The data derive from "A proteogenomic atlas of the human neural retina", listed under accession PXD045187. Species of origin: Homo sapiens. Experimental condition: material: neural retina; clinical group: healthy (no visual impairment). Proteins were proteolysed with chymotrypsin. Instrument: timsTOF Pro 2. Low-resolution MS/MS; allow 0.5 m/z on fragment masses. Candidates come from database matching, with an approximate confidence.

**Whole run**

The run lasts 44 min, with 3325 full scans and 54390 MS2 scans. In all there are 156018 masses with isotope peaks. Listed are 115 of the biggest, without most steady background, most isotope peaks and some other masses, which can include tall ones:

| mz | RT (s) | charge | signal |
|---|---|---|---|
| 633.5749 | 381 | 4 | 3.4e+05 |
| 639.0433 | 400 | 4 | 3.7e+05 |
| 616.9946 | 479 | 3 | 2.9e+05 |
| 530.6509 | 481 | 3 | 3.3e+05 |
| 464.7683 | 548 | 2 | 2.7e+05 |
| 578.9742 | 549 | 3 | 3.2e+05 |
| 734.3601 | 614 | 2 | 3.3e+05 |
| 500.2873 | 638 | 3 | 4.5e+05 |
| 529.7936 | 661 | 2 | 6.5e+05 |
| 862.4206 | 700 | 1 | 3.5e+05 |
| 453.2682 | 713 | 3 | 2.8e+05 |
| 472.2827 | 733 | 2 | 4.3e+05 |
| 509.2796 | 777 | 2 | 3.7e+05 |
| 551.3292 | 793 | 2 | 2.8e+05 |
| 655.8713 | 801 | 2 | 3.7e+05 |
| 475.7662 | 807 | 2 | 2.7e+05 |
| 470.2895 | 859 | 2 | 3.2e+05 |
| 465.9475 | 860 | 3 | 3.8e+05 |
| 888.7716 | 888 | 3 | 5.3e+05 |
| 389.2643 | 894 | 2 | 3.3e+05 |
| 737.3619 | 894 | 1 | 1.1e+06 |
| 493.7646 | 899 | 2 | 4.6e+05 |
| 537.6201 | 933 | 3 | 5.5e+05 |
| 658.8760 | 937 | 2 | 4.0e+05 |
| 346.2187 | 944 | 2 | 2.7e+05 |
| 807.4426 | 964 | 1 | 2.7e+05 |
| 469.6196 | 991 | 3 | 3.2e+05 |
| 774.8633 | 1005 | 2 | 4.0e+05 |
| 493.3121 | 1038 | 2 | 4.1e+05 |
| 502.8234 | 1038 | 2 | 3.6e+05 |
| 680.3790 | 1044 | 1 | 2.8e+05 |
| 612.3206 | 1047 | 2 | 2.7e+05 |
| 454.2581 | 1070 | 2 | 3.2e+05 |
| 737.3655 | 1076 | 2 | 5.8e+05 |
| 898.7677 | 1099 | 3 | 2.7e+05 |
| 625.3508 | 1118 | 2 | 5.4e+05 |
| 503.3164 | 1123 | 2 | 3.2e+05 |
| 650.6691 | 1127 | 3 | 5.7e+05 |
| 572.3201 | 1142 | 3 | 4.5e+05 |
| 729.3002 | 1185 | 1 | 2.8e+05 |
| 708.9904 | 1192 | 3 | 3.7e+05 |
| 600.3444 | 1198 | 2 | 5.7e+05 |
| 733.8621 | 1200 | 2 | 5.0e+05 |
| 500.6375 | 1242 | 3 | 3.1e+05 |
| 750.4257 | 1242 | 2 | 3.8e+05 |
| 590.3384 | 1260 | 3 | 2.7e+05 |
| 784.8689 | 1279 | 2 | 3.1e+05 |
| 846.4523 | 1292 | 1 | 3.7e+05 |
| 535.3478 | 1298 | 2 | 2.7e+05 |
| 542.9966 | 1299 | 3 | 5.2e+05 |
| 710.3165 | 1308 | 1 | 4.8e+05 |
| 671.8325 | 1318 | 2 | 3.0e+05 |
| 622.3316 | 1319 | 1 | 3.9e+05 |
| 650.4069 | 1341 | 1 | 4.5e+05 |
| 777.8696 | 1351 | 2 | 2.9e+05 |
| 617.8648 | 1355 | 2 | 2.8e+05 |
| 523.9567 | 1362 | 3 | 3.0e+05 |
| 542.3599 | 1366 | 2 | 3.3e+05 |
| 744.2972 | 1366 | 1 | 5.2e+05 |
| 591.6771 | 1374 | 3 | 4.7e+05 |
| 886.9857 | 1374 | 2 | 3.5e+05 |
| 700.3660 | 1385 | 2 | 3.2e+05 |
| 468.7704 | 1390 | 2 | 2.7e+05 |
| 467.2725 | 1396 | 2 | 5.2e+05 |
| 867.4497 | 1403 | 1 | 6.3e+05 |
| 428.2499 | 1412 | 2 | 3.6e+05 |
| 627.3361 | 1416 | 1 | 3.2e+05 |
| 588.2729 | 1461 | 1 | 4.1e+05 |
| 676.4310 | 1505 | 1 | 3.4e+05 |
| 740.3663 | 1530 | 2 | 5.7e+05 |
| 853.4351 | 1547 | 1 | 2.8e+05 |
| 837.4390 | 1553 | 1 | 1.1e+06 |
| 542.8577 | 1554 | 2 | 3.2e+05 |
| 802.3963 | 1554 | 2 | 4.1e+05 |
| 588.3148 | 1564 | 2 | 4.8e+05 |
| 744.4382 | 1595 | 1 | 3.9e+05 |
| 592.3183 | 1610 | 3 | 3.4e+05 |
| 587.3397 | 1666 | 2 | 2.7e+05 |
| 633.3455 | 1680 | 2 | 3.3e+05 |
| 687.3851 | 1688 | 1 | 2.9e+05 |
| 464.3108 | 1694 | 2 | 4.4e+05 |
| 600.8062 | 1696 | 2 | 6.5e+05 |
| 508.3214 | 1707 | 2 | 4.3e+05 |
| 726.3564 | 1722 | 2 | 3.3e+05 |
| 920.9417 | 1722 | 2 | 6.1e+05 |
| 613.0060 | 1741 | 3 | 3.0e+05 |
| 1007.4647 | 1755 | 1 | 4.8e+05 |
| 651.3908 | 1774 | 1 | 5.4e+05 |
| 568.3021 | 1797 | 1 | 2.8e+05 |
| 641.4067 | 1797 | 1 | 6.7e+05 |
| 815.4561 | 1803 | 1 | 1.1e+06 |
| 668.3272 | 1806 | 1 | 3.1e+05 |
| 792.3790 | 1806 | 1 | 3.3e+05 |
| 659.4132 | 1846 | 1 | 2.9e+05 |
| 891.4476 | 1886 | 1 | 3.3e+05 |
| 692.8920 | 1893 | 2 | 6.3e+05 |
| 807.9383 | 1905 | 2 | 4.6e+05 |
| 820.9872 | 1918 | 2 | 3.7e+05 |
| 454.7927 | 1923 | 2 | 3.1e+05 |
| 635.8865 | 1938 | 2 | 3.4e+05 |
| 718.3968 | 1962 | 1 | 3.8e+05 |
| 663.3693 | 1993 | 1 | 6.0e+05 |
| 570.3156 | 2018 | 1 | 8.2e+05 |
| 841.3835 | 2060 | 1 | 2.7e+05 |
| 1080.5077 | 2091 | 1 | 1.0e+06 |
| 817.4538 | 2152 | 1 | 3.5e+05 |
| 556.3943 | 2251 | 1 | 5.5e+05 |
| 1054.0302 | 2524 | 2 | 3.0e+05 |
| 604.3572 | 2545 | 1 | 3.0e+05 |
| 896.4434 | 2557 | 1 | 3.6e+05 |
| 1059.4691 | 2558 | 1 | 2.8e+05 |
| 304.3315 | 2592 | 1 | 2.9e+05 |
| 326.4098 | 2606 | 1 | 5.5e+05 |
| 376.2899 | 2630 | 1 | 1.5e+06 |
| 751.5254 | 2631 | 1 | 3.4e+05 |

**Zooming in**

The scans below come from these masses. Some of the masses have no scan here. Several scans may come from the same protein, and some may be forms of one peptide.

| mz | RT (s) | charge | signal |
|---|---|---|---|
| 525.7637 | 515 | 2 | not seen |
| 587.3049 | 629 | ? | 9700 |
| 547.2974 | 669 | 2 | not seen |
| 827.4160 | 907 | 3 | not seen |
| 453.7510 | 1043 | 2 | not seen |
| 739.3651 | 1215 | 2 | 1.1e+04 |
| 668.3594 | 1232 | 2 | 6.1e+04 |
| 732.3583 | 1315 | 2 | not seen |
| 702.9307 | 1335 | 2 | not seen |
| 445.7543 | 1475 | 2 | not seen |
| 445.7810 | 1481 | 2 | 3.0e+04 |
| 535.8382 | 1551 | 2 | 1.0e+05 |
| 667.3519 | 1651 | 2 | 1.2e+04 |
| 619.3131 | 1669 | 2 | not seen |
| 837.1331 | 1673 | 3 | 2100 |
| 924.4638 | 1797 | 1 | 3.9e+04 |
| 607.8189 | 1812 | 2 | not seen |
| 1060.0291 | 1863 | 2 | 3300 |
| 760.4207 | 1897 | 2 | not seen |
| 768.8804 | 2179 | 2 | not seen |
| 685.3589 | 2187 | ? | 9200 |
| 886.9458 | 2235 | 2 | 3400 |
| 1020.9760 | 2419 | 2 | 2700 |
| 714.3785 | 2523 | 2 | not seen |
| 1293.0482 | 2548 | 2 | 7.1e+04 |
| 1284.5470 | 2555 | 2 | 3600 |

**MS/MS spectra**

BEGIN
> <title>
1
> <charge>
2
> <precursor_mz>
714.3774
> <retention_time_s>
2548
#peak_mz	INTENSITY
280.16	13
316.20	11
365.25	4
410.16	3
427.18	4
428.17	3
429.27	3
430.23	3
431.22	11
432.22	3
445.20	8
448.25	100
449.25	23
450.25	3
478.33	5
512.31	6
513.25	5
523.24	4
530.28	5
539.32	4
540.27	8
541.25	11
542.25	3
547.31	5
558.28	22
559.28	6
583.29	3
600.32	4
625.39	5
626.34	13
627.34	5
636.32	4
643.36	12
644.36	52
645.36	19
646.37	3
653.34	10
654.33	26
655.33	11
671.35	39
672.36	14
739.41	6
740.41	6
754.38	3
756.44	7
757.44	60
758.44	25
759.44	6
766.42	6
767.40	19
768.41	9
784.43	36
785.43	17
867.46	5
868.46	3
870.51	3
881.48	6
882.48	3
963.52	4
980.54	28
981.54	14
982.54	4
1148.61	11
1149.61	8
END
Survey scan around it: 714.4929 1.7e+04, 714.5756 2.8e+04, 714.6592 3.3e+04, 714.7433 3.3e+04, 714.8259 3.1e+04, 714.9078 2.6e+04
Peptide: AGNSDLILPVPAFN - 70% / AGNSEVILPVPAFN - 30%
The fragments do not clearly separate these candidates.
Peak identities, assuming the first:
280.16 → y2
427.18 → b5-H2O
430.23 → y4-H2O
431.22 → y4-NH3
432.22 → y4-NH3 M+1
445.20 → b5
448.25 → y4
449.25 → y4 M+1
540.27 → b6-H2O
541.25 → b6-NH3
542.25 → b6-NH3 M+1
547.31 → y5
558.28 → b6
559.28 → b6 M+1
626.34 → y6-H2O
643.36 → a7
644.36 → y6
645.36 → y6 M+1
653.34 → b7-H2O
654.33 → b7-NH3
655.33 → b7-NH3 M+1
671.35 → b7
672.36 → b7 M+1
739.41 → y7-H2O
756.44 → a8
757.44 → y7
758.44 → y7 M+1
766.42 → b8-H2O
767.40 → b8-NH3
768.41 → b8-NH3 M+1
784.43 → b8
785.43 → b8 M+1
870.51 → y8
881.48 → b9
882.48 → b9 M+1
963.52 → b10-NH3
980.54 → b10
981.54 → b10 M+1
1148.61 → b12
1149.61 → b12 M+1

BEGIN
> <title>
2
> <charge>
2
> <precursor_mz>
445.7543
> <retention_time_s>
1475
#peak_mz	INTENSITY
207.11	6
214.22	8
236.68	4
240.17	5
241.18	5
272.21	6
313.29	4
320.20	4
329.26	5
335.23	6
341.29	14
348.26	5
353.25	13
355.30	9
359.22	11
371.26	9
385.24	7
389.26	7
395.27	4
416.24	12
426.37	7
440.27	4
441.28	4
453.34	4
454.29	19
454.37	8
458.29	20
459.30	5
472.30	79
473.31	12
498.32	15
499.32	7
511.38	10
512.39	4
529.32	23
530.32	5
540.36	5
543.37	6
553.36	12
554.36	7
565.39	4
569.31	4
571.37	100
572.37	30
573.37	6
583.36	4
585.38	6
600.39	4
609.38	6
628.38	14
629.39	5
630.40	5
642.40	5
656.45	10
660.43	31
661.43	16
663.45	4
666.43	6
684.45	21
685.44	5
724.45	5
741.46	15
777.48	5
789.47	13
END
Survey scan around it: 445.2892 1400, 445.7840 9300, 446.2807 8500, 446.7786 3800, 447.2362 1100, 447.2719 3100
Peptide: TEKIVIGM - 99%
Peak identities:
207.11 → y2
320.20 → y3
341.29 → b3-H2O
359.22 → b3
371.26 → b7^2
454.29 → b4-H2O
472.30 → b4
473.31 → b4 M+1
543.37 → a5
553.36 → b5-H2O
571.37 → b5
572.37 → b5 M+1
656.45 → a6
660.43 → y6
661.43 → y6 M+1
666.43 → b6-H2O
684.45 → b6
685.44 → b6 M+1
724.45 → b7-NH3
741.46 → b7
789.47 → y7

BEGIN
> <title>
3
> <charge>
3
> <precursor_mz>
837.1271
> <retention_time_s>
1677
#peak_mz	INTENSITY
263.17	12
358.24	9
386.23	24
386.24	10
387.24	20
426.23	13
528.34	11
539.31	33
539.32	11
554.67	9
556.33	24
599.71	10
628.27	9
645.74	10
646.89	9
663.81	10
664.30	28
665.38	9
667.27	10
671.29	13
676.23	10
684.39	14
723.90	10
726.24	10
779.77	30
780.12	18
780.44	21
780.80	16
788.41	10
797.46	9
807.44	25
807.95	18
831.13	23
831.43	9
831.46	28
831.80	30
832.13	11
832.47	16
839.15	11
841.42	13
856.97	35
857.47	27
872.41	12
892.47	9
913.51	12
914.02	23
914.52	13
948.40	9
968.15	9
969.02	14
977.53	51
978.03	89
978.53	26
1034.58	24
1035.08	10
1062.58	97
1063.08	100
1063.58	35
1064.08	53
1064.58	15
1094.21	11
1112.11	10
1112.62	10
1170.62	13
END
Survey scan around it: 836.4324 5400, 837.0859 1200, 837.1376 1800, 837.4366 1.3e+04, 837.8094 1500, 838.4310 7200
Peptide: TANVGIQIVGDDLTVTNPKRIER - 90%
Peak identities:
386.23 → b4
426.23 → b5-NH3
539.32 → b6-NH3
556.33 → b6
663.81 → y11^2
667.27 → b7-NH3
684.39 → b7
780.44 → b8-NH3 or y6-H2O
797.46 → b8
807.44 → y14^2
831.46 → prec-H2O^3
913.51 → y16^2
978.03 → y17^2
1034.58 → y18^2
1063.08 → y19^2
1112.11 → y20^2
1112.62 → y9

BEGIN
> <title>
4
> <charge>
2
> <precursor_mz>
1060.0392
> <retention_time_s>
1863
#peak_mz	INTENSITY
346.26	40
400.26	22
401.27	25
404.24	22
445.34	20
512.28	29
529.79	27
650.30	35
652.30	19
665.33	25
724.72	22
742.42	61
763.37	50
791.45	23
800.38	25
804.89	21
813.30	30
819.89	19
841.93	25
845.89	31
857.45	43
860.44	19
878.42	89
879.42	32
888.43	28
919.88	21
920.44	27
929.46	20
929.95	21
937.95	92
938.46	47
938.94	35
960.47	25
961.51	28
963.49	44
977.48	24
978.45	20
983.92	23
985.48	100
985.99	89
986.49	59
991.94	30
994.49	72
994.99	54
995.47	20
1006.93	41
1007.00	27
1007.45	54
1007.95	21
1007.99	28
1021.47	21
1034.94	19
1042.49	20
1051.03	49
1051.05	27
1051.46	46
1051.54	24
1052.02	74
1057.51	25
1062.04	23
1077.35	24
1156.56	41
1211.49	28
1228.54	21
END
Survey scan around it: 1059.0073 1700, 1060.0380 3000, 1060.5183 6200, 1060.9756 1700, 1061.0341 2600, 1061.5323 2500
Peptide: VDIAKSQDAEVGDGTTSVTLL - 98%
Peak identities:
346.26 → y3
445.34 → y4
742.42 → b7
791.45 → y8
857.45 → b8
888.43 → y9-H2O
937.95 → b19^2
963.49 → y10
994.49 → b20^2
1051.03 → prec-H2O^2
1052.02 → prec-NH3^2
1057.51 → b10
1156.56 → b11

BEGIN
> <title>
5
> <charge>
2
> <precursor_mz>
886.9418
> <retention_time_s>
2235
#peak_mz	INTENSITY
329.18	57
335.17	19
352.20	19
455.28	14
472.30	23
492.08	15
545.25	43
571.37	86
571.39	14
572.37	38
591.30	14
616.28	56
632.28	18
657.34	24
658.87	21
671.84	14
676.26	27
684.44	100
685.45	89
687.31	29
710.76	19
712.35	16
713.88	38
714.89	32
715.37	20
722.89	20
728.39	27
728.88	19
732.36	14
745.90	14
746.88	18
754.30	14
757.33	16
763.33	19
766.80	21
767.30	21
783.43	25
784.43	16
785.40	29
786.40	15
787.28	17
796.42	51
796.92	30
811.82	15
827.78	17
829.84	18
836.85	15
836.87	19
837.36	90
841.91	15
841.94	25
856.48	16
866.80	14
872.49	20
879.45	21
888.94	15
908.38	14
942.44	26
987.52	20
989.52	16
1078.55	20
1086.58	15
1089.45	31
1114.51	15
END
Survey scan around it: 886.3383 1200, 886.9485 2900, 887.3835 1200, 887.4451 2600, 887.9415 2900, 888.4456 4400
Relative to scan 2, this peptide measures about 882.37 Da heavier. Recurring here: scan 2's b4, b5 and b6. Shifted by that mass: scan 2's y2 to 1089.45 (y10 here).
Peptide: TEKIVIGMDVAASEFY - 99%
Peak identities:
329.18 → y2
455.28 → b4-NH3
472.30 → b4
545.25 → y4
571.37 → b5
616.28 → y5
684.44 → b6
687.31 → y6
786.40 → y7
796.42 → b15^2
872.49 → b8
987.52 → b9
1086.58 → b10
1089.45 → y10

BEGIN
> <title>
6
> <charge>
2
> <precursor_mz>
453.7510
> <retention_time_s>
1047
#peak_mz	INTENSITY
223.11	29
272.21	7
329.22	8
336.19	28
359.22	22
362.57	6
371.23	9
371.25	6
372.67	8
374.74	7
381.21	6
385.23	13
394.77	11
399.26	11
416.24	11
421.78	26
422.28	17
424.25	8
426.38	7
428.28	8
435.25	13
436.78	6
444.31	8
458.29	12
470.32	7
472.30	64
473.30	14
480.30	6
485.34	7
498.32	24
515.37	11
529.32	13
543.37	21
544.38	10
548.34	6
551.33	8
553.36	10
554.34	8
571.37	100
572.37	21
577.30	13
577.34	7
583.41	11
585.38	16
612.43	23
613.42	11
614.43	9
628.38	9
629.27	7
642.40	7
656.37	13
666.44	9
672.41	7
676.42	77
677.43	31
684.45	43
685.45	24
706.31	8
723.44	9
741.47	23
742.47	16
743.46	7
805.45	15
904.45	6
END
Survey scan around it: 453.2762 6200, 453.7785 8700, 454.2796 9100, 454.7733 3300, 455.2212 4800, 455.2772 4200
Against scan 2, the neutral mass is about 15.99 Da heavier. The peaks in common include scan 2's b3, b4, b5, b6, b7 and b7^2. Moved by the same mass: scan 2's y2 to 223.11, y3 to 336.19, y6 to 676.42, y7 to 805.45.
Peptide: TEKIVIGM(+15.99) - 99%
Peak identities:
223.11 → y2
336.19 → y3
359.22 → b3
371.25 → b7^2
435.25 → y4
444.31 → a4
472.30 → b4
473.30 → b4 M+1
543.37 → a5
548.34 → y5
553.36 → b5-H2O
571.37 → b5
572.37 → b5 M+1
666.44 → b6-H2O
676.42 → y6
677.43 → y6 M+1
684.45 → b6
685.45 → b6 M+1
723.44 → b7-H2O
741.47 → b7
805.45 → y7

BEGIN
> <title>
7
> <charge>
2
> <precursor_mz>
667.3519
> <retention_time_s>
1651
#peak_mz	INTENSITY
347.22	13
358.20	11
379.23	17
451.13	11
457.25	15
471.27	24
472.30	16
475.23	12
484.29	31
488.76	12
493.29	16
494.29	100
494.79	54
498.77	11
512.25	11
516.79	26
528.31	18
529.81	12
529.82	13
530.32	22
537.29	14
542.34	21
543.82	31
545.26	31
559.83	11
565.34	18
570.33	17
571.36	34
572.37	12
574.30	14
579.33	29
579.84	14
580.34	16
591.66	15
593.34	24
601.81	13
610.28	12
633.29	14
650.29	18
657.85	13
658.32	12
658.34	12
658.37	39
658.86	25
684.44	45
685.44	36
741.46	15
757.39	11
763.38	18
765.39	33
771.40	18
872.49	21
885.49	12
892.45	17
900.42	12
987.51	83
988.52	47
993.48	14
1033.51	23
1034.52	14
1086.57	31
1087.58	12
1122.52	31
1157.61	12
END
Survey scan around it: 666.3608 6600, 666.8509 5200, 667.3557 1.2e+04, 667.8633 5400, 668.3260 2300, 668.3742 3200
Against scan 5, the neutral mass is about 439.18 Da lighter. Recurring here: scan 5's b4, b5, b6, b8, b9 and b10. Moved by the same mass: that scan's y7 to 347.22 (y4 here), y10 to 650.29 (y7 here).
Peptide: TEKIVIGMDVAAS - 99%
Peak identities:
347.22 → y4
472.30 → b4
494.29 → b9^2
571.36 → b5
572.37 → b5 M+1
593.34 → y6
650.29 → y7
658.37 → prec-H2O^2
684.44 → b6
741.46 → b7
763.38 → y8
872.49 → b8
987.51 → b9
988.52 → b9 M+1
1086.57 → b10
1087.58 → b10 M+1
1157.61 → b11

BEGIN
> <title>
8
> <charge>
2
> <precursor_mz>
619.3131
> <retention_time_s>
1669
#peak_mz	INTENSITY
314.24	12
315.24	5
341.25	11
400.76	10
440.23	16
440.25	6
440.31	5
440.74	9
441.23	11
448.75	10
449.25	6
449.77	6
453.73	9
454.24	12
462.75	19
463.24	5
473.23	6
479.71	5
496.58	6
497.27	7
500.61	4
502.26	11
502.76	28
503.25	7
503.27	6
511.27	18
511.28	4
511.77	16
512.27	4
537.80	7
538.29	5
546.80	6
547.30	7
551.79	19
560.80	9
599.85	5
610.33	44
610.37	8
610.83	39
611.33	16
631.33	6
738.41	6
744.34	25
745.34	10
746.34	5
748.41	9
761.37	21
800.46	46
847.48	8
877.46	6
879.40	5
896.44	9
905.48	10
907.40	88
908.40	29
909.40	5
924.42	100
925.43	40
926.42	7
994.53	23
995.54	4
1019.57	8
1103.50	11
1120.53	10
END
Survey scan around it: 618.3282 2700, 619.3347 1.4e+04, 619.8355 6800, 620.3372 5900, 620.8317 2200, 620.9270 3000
Peptide: QDFVRDYPVV - 99%
Peak identities:
314.24 → y3
462.75 → b7^2
473.23 → b4-NH3
511.27 → b8^2
560.80 → b9^2
610.33 → prec-H2O^2
744.34 → b6-NH3
745.34 → b6-NH3 M+1
748.41 → y6
761.37 → b6
847.48 → y7
896.44 → a7
907.40 → b7-NH3
908.40 → b7-NH3 M+1
924.42 → b7
925.43 → b7 M+1
994.53 → y8
995.54 → y8 M+1
1103.50 → b9-NH3
1120.53 → b9

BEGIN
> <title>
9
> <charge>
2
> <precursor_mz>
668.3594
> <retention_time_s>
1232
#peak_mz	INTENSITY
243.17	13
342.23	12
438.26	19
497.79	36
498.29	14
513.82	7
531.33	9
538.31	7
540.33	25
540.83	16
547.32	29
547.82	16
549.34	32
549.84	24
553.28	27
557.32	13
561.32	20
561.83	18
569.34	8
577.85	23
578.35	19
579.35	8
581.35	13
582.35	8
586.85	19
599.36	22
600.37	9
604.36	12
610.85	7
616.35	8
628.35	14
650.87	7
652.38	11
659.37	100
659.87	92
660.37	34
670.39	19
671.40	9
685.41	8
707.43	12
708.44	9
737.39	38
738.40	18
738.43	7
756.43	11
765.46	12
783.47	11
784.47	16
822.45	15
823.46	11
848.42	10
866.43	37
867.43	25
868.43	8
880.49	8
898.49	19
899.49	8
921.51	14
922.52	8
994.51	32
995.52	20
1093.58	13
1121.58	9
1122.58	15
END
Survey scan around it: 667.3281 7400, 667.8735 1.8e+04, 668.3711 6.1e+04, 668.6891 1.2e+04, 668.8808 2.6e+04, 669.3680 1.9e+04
Peptide: ELVKEAIDKAGY - 99%
Peak identities:
243.17 → b2
342.23 → b3
438.26 → y4
497.79 → y9^2
513.82 → b9^2
538.31 → y10-H2O^2
547.32 → y10^2
549.34 → b10^2
553.28 → y5
581.35 → b5-H2O
599.36 → b5
600.37 → b5 M+1
652.38 → b6-H2O
659.37 → prec-H2O^2
670.39 → b6
671.40 → b6 M+1
737.39 → y7
738.40 → y7 M+1
765.46 → b7-H2O
783.47 → b7
848.42 → y8-H2O
866.43 → y8
867.43 → y8 M+1
880.49 → b8-H2O
898.49 → b8
899.49 → b8 M+1
994.51 → y9
995.52 → y9 M+1
1093.58 → y10

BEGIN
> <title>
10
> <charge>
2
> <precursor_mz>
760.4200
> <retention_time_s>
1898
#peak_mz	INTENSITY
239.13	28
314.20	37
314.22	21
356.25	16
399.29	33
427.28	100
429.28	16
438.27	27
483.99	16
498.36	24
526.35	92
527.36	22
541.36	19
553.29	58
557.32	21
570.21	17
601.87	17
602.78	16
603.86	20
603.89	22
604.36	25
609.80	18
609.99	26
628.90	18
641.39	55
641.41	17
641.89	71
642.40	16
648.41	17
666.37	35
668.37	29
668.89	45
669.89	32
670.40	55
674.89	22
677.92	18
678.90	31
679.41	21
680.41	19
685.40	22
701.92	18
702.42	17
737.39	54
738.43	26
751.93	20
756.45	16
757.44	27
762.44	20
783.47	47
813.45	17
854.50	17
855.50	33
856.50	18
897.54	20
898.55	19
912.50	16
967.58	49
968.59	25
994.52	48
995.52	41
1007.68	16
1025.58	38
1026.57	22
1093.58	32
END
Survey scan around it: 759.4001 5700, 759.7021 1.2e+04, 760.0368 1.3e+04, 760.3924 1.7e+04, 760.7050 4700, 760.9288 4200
Relative to scan 9, the neutral mass is about 184.12 Da heavier. Recurring here: that scan's y4, y5, y7, y9 and y10. Moved by the same mass: scan 9's b2 to 427.28 (b4 here), b3 to 526.35 (b5 here), b5 to 783.47 (b7 here), b6 to 854.50 (b8 here), b7 to 967.58 (b9 here).
Peptide: ALELVKEAIDKAGY - 99%
Peak identities:
239.13 → y2
314.20 → b3
399.29 → a4
427.28 → b4
438.27 → y4
498.36 → a5
526.35 → b5
527.36 → b5 M+1
553.29 → y5
603.89 → y11^2
641.39 → b12^2
666.37 → y6
668.37 → y12^2
737.39 → y7
738.43 → y7 M+1
783.47 → b7
854.50 → b8
967.58 → b9
968.59 → b9 M+1
994.52 → y9
1093.58 → y10

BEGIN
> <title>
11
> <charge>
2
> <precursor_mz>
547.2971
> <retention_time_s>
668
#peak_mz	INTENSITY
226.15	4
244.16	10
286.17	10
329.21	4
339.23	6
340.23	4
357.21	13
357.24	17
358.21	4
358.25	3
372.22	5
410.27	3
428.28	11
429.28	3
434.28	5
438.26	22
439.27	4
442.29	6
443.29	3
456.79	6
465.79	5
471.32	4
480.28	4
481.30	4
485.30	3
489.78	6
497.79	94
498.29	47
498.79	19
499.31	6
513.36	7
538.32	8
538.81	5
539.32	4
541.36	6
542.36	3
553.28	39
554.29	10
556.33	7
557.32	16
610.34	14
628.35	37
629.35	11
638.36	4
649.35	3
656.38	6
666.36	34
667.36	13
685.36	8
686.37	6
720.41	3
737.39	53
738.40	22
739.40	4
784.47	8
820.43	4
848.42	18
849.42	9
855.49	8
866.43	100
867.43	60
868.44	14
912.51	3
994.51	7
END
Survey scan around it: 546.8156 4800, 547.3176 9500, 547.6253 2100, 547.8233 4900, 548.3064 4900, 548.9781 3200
Against scan 9, this peptide measures about 242.12 Da lighter. Shared peaks include that scan's y4, y5, y7, y8, y9 and y9^2. Shifted by that mass: that scan's b5 to 357.24 (b3 here), b6 to 428.28 (b4 here), b7 to 541.36 (b5 here), b8 to 656.38 (b6 here).
Peptide: VKEAIDKAGY - 99%
Peak identities:
329.21 → a3
339.23 → b3-H2O
357.24 → b3
358.21 → b3 M+1
410.27 → b4-H2O
428.28 → b4
429.28 → b4 M+1
438.26 → y4
439.27 → y4 M+1
497.79 → y9^2
513.36 → a5
538.32 → prec-H2O^2
541.36 → b5
553.28 → y5
554.29 → y5 M+1
638.36 → b6-H2O
649.35 → y6-NH3
656.38 → b6
666.36 → y6
667.36 → y6 M+1
720.41 → y7-NH3
737.39 → y7
738.40 → y7 M+1
784.47 → b7
848.42 → y8-H2O
855.49 → b8
866.43 → y8
867.43 → y8 M+1
912.51 → b9
994.51 → y9

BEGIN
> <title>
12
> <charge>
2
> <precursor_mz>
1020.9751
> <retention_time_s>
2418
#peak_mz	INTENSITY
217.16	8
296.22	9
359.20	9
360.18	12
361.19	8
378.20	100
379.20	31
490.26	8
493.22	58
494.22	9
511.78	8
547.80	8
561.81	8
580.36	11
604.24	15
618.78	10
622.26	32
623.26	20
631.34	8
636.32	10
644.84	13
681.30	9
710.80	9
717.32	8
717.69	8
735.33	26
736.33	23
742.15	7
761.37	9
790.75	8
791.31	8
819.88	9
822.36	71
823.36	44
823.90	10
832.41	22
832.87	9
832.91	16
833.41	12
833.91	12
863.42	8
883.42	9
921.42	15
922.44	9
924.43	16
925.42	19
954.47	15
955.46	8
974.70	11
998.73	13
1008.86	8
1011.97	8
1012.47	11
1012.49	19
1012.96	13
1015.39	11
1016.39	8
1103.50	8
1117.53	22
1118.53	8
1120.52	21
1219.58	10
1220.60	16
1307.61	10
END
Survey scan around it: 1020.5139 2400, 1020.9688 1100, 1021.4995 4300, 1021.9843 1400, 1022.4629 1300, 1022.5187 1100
Relative to scan 8, this peptide measures about 803.32 Da heavier. Recurring here: scan 8's b6, b7 and b9. Moved by the same mass: that scan's y3 to 1117.53 (y10 here).
Peptide: QDFVRDYPVVSIEDPFD - 99%
Peak identities:
360.18 → y3-H2O
378.20 → y3
379.20 → y3 M+1
490.26 → b4
493.22 → y4
494.22 → y4 M+1
604.24 → y5-H2O
622.26 → y5
717.32 → y6-H2O
735.33 → y6
761.37 → b6
822.36 → y7
823.36 → y7 M+1
832.41 → b14^2
921.42 → y8
922.44 → y8 M+1
924.43 → b7
954.47 → b16^2
1011.97 → prec-H2O^2
1103.50 → b9-NH3
1117.53 → y10
1118.53 → y10 M+1
1120.52 → b9
1219.58 → b10

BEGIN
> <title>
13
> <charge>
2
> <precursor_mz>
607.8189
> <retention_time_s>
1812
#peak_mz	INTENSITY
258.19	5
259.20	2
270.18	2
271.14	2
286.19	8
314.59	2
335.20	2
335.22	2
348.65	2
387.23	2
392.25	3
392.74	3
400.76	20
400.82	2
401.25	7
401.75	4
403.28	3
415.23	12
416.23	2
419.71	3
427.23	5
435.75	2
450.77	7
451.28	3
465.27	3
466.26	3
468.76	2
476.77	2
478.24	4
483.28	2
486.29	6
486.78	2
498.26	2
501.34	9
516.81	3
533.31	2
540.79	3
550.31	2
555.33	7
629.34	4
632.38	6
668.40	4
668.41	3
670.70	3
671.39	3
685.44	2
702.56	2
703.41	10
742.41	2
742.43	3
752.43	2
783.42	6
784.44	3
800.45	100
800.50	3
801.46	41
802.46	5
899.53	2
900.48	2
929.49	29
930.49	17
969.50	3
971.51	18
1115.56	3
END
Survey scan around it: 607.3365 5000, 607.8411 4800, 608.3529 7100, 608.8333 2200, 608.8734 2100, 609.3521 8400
Peptide: VWEPAMVRIN - 99%
Peak identities:
258.19 → a2
286.19 → b2
387.23 → a3
400.76 → y7^2
415.23 → b3
416.23 → b3 M+1
465.27 → y8^2
483.28 → y4-H2O
501.34 → y4
555.33 → a5
632.38 → y5
685.44 → y6-H2O
703.41 → y6
783.42 → y7-NH3
784.44 → y7-NH3 M+1
800.45 → y7
929.49 → y8
930.49 → y8 M+1
969.50 → b8
1115.56 → y9

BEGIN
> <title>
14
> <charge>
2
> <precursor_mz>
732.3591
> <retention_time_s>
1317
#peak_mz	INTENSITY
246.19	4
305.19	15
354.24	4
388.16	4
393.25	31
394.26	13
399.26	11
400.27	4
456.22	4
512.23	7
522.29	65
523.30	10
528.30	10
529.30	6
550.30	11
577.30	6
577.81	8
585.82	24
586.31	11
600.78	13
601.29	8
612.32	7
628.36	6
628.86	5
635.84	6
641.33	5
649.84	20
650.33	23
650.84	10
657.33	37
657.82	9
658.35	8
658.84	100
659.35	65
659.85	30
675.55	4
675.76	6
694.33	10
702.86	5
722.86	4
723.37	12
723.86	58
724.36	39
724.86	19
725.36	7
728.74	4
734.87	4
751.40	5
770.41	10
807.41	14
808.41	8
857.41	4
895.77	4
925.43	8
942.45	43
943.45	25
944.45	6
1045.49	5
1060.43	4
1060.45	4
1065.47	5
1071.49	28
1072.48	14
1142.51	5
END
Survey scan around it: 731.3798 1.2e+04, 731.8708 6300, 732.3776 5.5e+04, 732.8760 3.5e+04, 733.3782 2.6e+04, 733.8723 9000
Peptide: RIEEELGDEARF - 99%
Peak identities:
305.19 → y2-NH3
393.25 → y3
399.26 → b3
522.29 → y4
523.30 → y4 M+1
528.30 → b4
649.84 → b11^2
657.33 → b5
694.33 → y6
723.37 → prec-H2O^2
770.41 → b6
807.41 → y7
808.41 → y7 M+1
925.43 → b8-NH3
942.45 → b8
943.45 → b8 M+1
1065.47 → y9
1071.49 → b9
1072.48 → b9 M+1
1142.51 → b10

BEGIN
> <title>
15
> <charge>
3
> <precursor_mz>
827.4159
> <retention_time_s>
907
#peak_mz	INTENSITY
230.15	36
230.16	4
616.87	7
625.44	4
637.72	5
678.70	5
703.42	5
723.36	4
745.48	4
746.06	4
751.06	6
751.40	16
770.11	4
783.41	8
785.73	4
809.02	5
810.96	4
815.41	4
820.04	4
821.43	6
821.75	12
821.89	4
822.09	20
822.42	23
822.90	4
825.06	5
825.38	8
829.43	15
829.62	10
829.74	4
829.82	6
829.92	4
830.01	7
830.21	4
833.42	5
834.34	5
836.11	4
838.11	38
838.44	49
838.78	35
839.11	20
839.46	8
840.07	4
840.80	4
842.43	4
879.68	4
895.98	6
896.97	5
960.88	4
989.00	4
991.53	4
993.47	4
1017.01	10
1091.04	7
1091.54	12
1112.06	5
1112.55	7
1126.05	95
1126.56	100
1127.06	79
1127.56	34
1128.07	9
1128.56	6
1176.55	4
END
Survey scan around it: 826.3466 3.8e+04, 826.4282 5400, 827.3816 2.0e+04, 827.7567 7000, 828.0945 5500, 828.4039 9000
Peptide: KGVIKDKYGKDATNVGDEGGFAPN - 90%
Peak identities:
230.15 → y2
783.41 → b23^3
821.75 → prec-H2O^3
829.43 → b16-NH3^2 or b16-H2O^2
838.44 → b16^2
1017.01 → b20^2
1126.56 → b22^2
1176.55 → y23^2

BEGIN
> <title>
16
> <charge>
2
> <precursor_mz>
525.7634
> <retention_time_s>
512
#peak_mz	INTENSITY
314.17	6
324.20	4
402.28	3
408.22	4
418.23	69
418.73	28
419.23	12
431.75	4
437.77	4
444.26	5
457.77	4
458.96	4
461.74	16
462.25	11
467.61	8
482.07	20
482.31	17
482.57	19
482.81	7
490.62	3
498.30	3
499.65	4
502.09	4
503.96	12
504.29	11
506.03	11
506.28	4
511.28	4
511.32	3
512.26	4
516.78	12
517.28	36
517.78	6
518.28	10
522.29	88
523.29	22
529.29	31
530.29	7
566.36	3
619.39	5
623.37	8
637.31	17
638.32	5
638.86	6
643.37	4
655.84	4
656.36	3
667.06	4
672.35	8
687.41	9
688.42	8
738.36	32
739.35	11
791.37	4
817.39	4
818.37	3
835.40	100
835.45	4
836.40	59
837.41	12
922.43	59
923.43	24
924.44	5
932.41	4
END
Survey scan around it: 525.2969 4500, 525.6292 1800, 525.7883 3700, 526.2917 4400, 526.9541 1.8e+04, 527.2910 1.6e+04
Peptide: KSPTDPSRY - 99%
Peak identities:
408.22 → y3-NH3
418.23 → y7^2
461.74 → y8^2
504.29 → y4-H2O
511.28 → b5-H2O
512.26 → b5-NH3
516.78 → prec-H2O^2
522.29 → y4
523.29 → y4 M+1
529.29 → b5
530.29 → b5 M+1
619.39 → y5-H2O
637.31 → y5
638.32 → y5 M+1
738.36 → y6
739.35 → y6 M+1
817.39 → y7-H2O
835.40 → y7
922.43 → y8
923.43 → y8 M+1

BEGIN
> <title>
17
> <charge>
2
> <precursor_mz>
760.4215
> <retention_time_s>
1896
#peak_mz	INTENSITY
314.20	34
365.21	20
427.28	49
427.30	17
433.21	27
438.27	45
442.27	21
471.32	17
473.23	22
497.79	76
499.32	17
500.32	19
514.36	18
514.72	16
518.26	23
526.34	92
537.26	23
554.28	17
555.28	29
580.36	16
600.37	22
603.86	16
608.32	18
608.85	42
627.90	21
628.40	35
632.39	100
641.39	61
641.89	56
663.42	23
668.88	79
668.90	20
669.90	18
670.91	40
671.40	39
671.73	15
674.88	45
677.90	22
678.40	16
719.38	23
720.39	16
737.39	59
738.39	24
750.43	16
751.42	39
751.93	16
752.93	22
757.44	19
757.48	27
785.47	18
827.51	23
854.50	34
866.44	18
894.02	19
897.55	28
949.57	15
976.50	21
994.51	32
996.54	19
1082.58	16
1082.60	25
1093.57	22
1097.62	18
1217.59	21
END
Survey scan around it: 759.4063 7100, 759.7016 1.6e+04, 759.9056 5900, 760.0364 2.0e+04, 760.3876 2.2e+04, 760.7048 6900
Same precursor as scan 10 and at about the same time. The peaks in common include scan 10's b5, b8, b12^2, y4, y7, y9, y10 and y11^2.
Peptide: ALELVKEAIDKAGY - 99%
Peak identities:
314.20 → b3
427.28 → b4
438.27 → y4
497.79 → y9^2
526.34 → b5
603.86 → y11^2
641.39 → b12^2
719.38 → y7-H2O
737.39 → y7
738.39 → y7 M+1
751.42 → prec-H2O^2
854.50 → b8
866.44 → y8
949.57 → b9-H2O
976.50 → y9-H2O
994.51 → y9
1082.60 → b10
1093.57 → y10

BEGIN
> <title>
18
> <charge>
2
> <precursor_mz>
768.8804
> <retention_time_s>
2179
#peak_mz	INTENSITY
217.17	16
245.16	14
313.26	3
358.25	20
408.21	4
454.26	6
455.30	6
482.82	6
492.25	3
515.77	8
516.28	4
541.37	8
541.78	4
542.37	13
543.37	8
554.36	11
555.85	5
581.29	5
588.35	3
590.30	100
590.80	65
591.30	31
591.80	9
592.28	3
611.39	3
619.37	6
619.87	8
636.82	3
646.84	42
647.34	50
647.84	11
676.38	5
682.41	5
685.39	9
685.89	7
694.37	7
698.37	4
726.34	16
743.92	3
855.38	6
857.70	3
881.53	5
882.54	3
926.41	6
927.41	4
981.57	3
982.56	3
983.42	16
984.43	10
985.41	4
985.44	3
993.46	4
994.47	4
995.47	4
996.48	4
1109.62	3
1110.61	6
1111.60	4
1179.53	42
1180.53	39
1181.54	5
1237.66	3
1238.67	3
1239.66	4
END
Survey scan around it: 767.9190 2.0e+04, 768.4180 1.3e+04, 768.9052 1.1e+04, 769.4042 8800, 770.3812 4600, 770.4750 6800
Peptide: MILPVGAESFRDAM - 99%
Peak identities:
217.17 → a2
245.16 → b2
358.25 → b3
455.30 → b4
492.25 → y4
541.78 → y10^2
554.36 → b5
590.30 → y11^2
611.39 → b6
646.84 → y12^2
682.41 → b7
685.39 → b13-H2O^2
726.34 → y6
855.38 → y7
926.41 → y8
927.41 → y8 M+1
983.42 → y9
984.43 → y9 M+1
1179.53 → y11
1180.53 → y11 M+1

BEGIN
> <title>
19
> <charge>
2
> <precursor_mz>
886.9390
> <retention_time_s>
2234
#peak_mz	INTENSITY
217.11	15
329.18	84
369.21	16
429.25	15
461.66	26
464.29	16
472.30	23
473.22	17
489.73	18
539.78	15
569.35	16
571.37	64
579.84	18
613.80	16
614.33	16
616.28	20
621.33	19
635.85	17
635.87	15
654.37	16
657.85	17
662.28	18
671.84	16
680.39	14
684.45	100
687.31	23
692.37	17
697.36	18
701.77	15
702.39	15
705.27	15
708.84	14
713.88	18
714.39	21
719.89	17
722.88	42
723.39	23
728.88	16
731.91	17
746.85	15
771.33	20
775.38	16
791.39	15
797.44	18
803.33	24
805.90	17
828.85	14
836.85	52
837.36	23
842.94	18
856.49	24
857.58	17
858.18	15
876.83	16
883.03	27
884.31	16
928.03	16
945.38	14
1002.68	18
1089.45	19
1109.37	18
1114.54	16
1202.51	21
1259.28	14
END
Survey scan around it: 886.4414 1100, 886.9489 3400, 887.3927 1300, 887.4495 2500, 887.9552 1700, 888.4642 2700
The same precursor as scan 5 and at about the same time. Shared peaks include scan 5's b4, b5, b6, y2, y5, y6 and y10.
Peptide: TEKIVIGMDVAASEFY - 99%
Peak identities:
329.18 → y2
472.30 → b4
571.37 → b5
616.28 → y5
684.45 → b6
687.31 → y6
722.88 → b14^2
836.85 → y15^2
1089.45 → y10
1202.51 → y11

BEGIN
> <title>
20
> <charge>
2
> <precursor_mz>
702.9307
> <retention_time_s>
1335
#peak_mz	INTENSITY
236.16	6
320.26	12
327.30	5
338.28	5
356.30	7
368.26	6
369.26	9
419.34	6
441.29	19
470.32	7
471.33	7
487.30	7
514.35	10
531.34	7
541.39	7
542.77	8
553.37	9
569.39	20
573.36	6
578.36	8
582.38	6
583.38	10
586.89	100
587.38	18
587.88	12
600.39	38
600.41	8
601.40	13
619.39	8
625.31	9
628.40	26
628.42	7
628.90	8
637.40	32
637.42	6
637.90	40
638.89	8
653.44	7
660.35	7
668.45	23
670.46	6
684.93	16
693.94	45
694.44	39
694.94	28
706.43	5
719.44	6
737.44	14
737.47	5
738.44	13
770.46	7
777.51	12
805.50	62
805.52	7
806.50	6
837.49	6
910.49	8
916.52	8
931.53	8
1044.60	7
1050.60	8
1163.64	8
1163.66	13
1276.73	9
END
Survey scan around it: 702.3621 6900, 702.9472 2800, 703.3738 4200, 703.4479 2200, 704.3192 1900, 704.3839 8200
Peptide: KLLDVVHPAAKTL - 99%
Peak identities:
327.30 → a3
338.28 → b3-NH3
369.26 → y7^2
470.32 → b4
487.30 → b9^2
541.39 → a5
569.39 → b5
573.36 → y11-H2O^2
583.38 → y6-NH3
586.89 → b11^2
600.39 → y6
637.40 → b12^2
668.45 → b6
693.94 → prec-H2O^2
719.44 → y7-H2O
737.44 → y7
777.51 → a7
805.50 → b7
1044.60 → b10
1050.60 → y10
1163.66 → y11
1276.73 → y12

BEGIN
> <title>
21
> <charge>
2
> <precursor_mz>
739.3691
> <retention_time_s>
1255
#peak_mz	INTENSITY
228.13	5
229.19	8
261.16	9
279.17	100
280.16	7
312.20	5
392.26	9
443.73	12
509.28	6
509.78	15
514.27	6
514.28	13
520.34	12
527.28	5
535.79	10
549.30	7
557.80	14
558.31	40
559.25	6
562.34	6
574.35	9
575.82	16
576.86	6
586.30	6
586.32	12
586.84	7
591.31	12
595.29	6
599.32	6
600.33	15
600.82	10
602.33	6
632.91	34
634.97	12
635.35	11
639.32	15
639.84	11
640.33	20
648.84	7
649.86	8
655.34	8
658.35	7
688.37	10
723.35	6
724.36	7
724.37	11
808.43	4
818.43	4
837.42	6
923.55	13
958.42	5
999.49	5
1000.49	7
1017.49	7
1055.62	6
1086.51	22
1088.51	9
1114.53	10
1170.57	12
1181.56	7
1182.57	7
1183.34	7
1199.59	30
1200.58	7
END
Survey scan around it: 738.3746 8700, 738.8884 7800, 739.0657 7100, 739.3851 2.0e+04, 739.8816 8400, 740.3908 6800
Peptide: SIYPHGSTDKLPY - 99%
Peak identities:
261.16 → y2-H2O
279.17 → y2
392.26 → y3
509.28 → y9^2
520.34 → y4
557.80 → y10^2
600.33 → b11^2
635.35 → y5
639.32 → y11^2
655.34 → b6
724.37 → b7-H2O
958.42 → b9
999.49 → y9-H2O
1000.49 → y9-NH3
1017.49 → y9
1086.51 → b10
1114.53 → y10
1181.56 → b11-H2O
1199.59 → b11
1200.58 → b11 M+1

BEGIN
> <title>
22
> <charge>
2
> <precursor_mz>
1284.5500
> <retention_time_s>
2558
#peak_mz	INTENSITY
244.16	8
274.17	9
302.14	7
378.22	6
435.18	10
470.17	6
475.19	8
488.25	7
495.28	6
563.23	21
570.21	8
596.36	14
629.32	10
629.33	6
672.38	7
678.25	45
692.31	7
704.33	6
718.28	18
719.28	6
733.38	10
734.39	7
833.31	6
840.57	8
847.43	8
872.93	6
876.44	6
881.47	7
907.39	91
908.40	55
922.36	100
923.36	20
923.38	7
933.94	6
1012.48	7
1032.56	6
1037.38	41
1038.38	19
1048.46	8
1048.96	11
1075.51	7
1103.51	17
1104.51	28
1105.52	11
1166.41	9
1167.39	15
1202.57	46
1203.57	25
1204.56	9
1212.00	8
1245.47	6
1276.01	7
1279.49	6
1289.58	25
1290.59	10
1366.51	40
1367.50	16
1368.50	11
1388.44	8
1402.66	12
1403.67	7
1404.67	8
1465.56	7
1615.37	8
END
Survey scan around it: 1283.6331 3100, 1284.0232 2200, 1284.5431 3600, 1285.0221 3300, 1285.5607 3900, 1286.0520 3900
Peptide: (-17.03)-QDFVRDYPVVSIEDPFDQDDW - 90%
Peak identities:
302.14 → y2-H2O
435.18 → y3
563.23 → y4
629.32 → b5
678.25 → y5
907.39 → b7
908.40 → b7 M+1
922.36 → y7
923.36 → y7 M+1
1037.38 → y8
1038.38 → y8 M+1
1048.96 → y17^2
1075.51 → a9
1103.51 → b9
1166.41 → y9
1202.57 → b10
1203.57 → b10 M+1
1279.49 → y10
1289.58 → b11
1290.59 → b11 M+1
1366.51 → y11
1367.50 → y11 M+1
1402.66 → b12
1403.67 → b12 M+1
1465.56 → y12

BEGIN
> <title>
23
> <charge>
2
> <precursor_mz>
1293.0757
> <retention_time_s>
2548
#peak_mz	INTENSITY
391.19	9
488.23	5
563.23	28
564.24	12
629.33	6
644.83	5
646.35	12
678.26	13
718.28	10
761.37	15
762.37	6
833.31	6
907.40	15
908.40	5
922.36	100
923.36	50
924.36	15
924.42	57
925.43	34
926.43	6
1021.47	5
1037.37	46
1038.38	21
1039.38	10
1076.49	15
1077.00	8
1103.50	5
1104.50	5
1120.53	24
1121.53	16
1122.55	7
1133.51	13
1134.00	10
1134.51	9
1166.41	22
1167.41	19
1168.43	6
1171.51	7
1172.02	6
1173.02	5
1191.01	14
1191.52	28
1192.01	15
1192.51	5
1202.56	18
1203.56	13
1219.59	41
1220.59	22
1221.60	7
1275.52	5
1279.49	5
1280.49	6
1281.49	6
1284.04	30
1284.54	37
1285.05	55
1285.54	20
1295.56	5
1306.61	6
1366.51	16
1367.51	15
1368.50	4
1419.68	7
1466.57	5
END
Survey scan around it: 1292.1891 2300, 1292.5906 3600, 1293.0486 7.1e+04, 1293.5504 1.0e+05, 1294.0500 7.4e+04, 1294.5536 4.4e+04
Relative to scan 22, the neutral mass is about 17.05 Da heavier. Shared peaks include scan 22's y4, y5, y7, y8, y9, y10 and y11. Moved by the same mass: that scan's b5 to 646.35, b7 to 924.42, b9 to 1120.53, b10 to 1219.59, b11 to 1306.61.
Peptide: QDFVRDYPVVSIEDPFDQDDW - 99%
Peak identities:
391.19 → b3
563.23 → y4
564.24 → y4 M+1
629.33 → b5-NH3
646.35 → b5
678.26 → y5
761.37 → b6
762.37 → b6 M+1
907.40 → b7-NH3
908.40 → b7-NH3 M+1
922.36 → y7
923.36 → y7 M+1
924.42 → b7
925.43 → b7 M+1
1021.47 → b8
1037.37 → y8
1038.38 → y8 M+1
1103.50 → b9-NH3
1120.53 → b9
1121.53 → b9 M+1
1133.51 → b19^2
1166.41 → y9
1167.41 → y9 M+1
1171.51 → y19^2
1191.01 → b20^2
1202.56 → b10-NH3
1203.56 → b10-NH3 M+1
1219.59 → b10
1220.59 → b10 M+1
1279.49 → y10
1284.54 → prec-H2O^2
1285.05 → prec-NH3^2
1306.61 → b11
1366.51 → y11
1367.51 → y11 M+1
1419.68 → b12

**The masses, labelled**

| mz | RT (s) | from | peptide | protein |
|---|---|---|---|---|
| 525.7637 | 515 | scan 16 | KSPTDPSRY | ENO2 |
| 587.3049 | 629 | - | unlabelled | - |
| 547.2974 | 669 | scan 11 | VKEAIDKAGY | ENO2 |
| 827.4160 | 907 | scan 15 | KGVIKDKYGKDATNVGDEGGFAPN | ENO2 |
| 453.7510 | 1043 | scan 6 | TEKIVIGM(+15.99) | ENO2 |
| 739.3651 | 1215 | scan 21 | SIYPHGSTDKLPY | PSMB7 |
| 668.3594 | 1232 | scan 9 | ELVKEAIDKAGY | ENO2 |
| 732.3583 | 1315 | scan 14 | RIEEELGDEARF | ENO2 |
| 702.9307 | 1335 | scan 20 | KLLDVVHPAAKTL | CCT7 |
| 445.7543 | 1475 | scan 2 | TEKIVIGM | ENO2 |
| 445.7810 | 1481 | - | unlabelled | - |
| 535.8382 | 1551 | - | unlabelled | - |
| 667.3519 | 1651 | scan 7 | TEKIVIGMDVAAS | ENO2 |
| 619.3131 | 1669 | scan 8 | QDFVRDYPVV | ENO2 |
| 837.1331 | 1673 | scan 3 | TANVGIQIVGDDLTVTNPKRIER | ENO2 |
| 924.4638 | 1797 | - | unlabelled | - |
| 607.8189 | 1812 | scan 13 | VWEPAMVRIN | CCT7 |
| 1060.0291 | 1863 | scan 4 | VDIAKSQDAEVGDGTTSVTLL | CCT7 |
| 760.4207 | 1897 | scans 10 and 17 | ALELVKEAIDKAGY | ENO2 |
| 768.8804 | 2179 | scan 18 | MILPVGAESFRDAM | ENO2 |
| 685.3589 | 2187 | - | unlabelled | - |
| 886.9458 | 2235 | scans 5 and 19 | TEKIVIGMDVAASEFY | ENO2 |
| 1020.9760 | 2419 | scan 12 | QDFVRDYPVVSIEDPFD | ENO2 |
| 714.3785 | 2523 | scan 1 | AGNSDLILPVPAFN (uncertain) | ENO2, if the peptide is right |
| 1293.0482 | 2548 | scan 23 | QDFVRDYPVVSIEDPFDQDDW | ENO2 |
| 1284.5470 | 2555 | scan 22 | (-17.03)-QDFVRDYPVVSIEDPFDQDDW | ENO2 |

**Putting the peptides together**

- Scans 2, 3, 5, 6, 7, 8, 9, 10, 11, 12, 14, 15, 16, 17, 18, 19, 22 and 23: 14 peptides of Gamma-enolase (ENO2, P09104). These scans cover residues 169-182, 193-216, 223-252, 262-270, 281-301, 308-330 and 412-423 of its 434 residues. Scan 1 may belong here too.
- Scans 4, 13 and 20: 3 peptides of T-complex protein 1 subunit eta (CCT7, Q99832). These scans cover residues 67-100 and 492-501 of its 543 residues.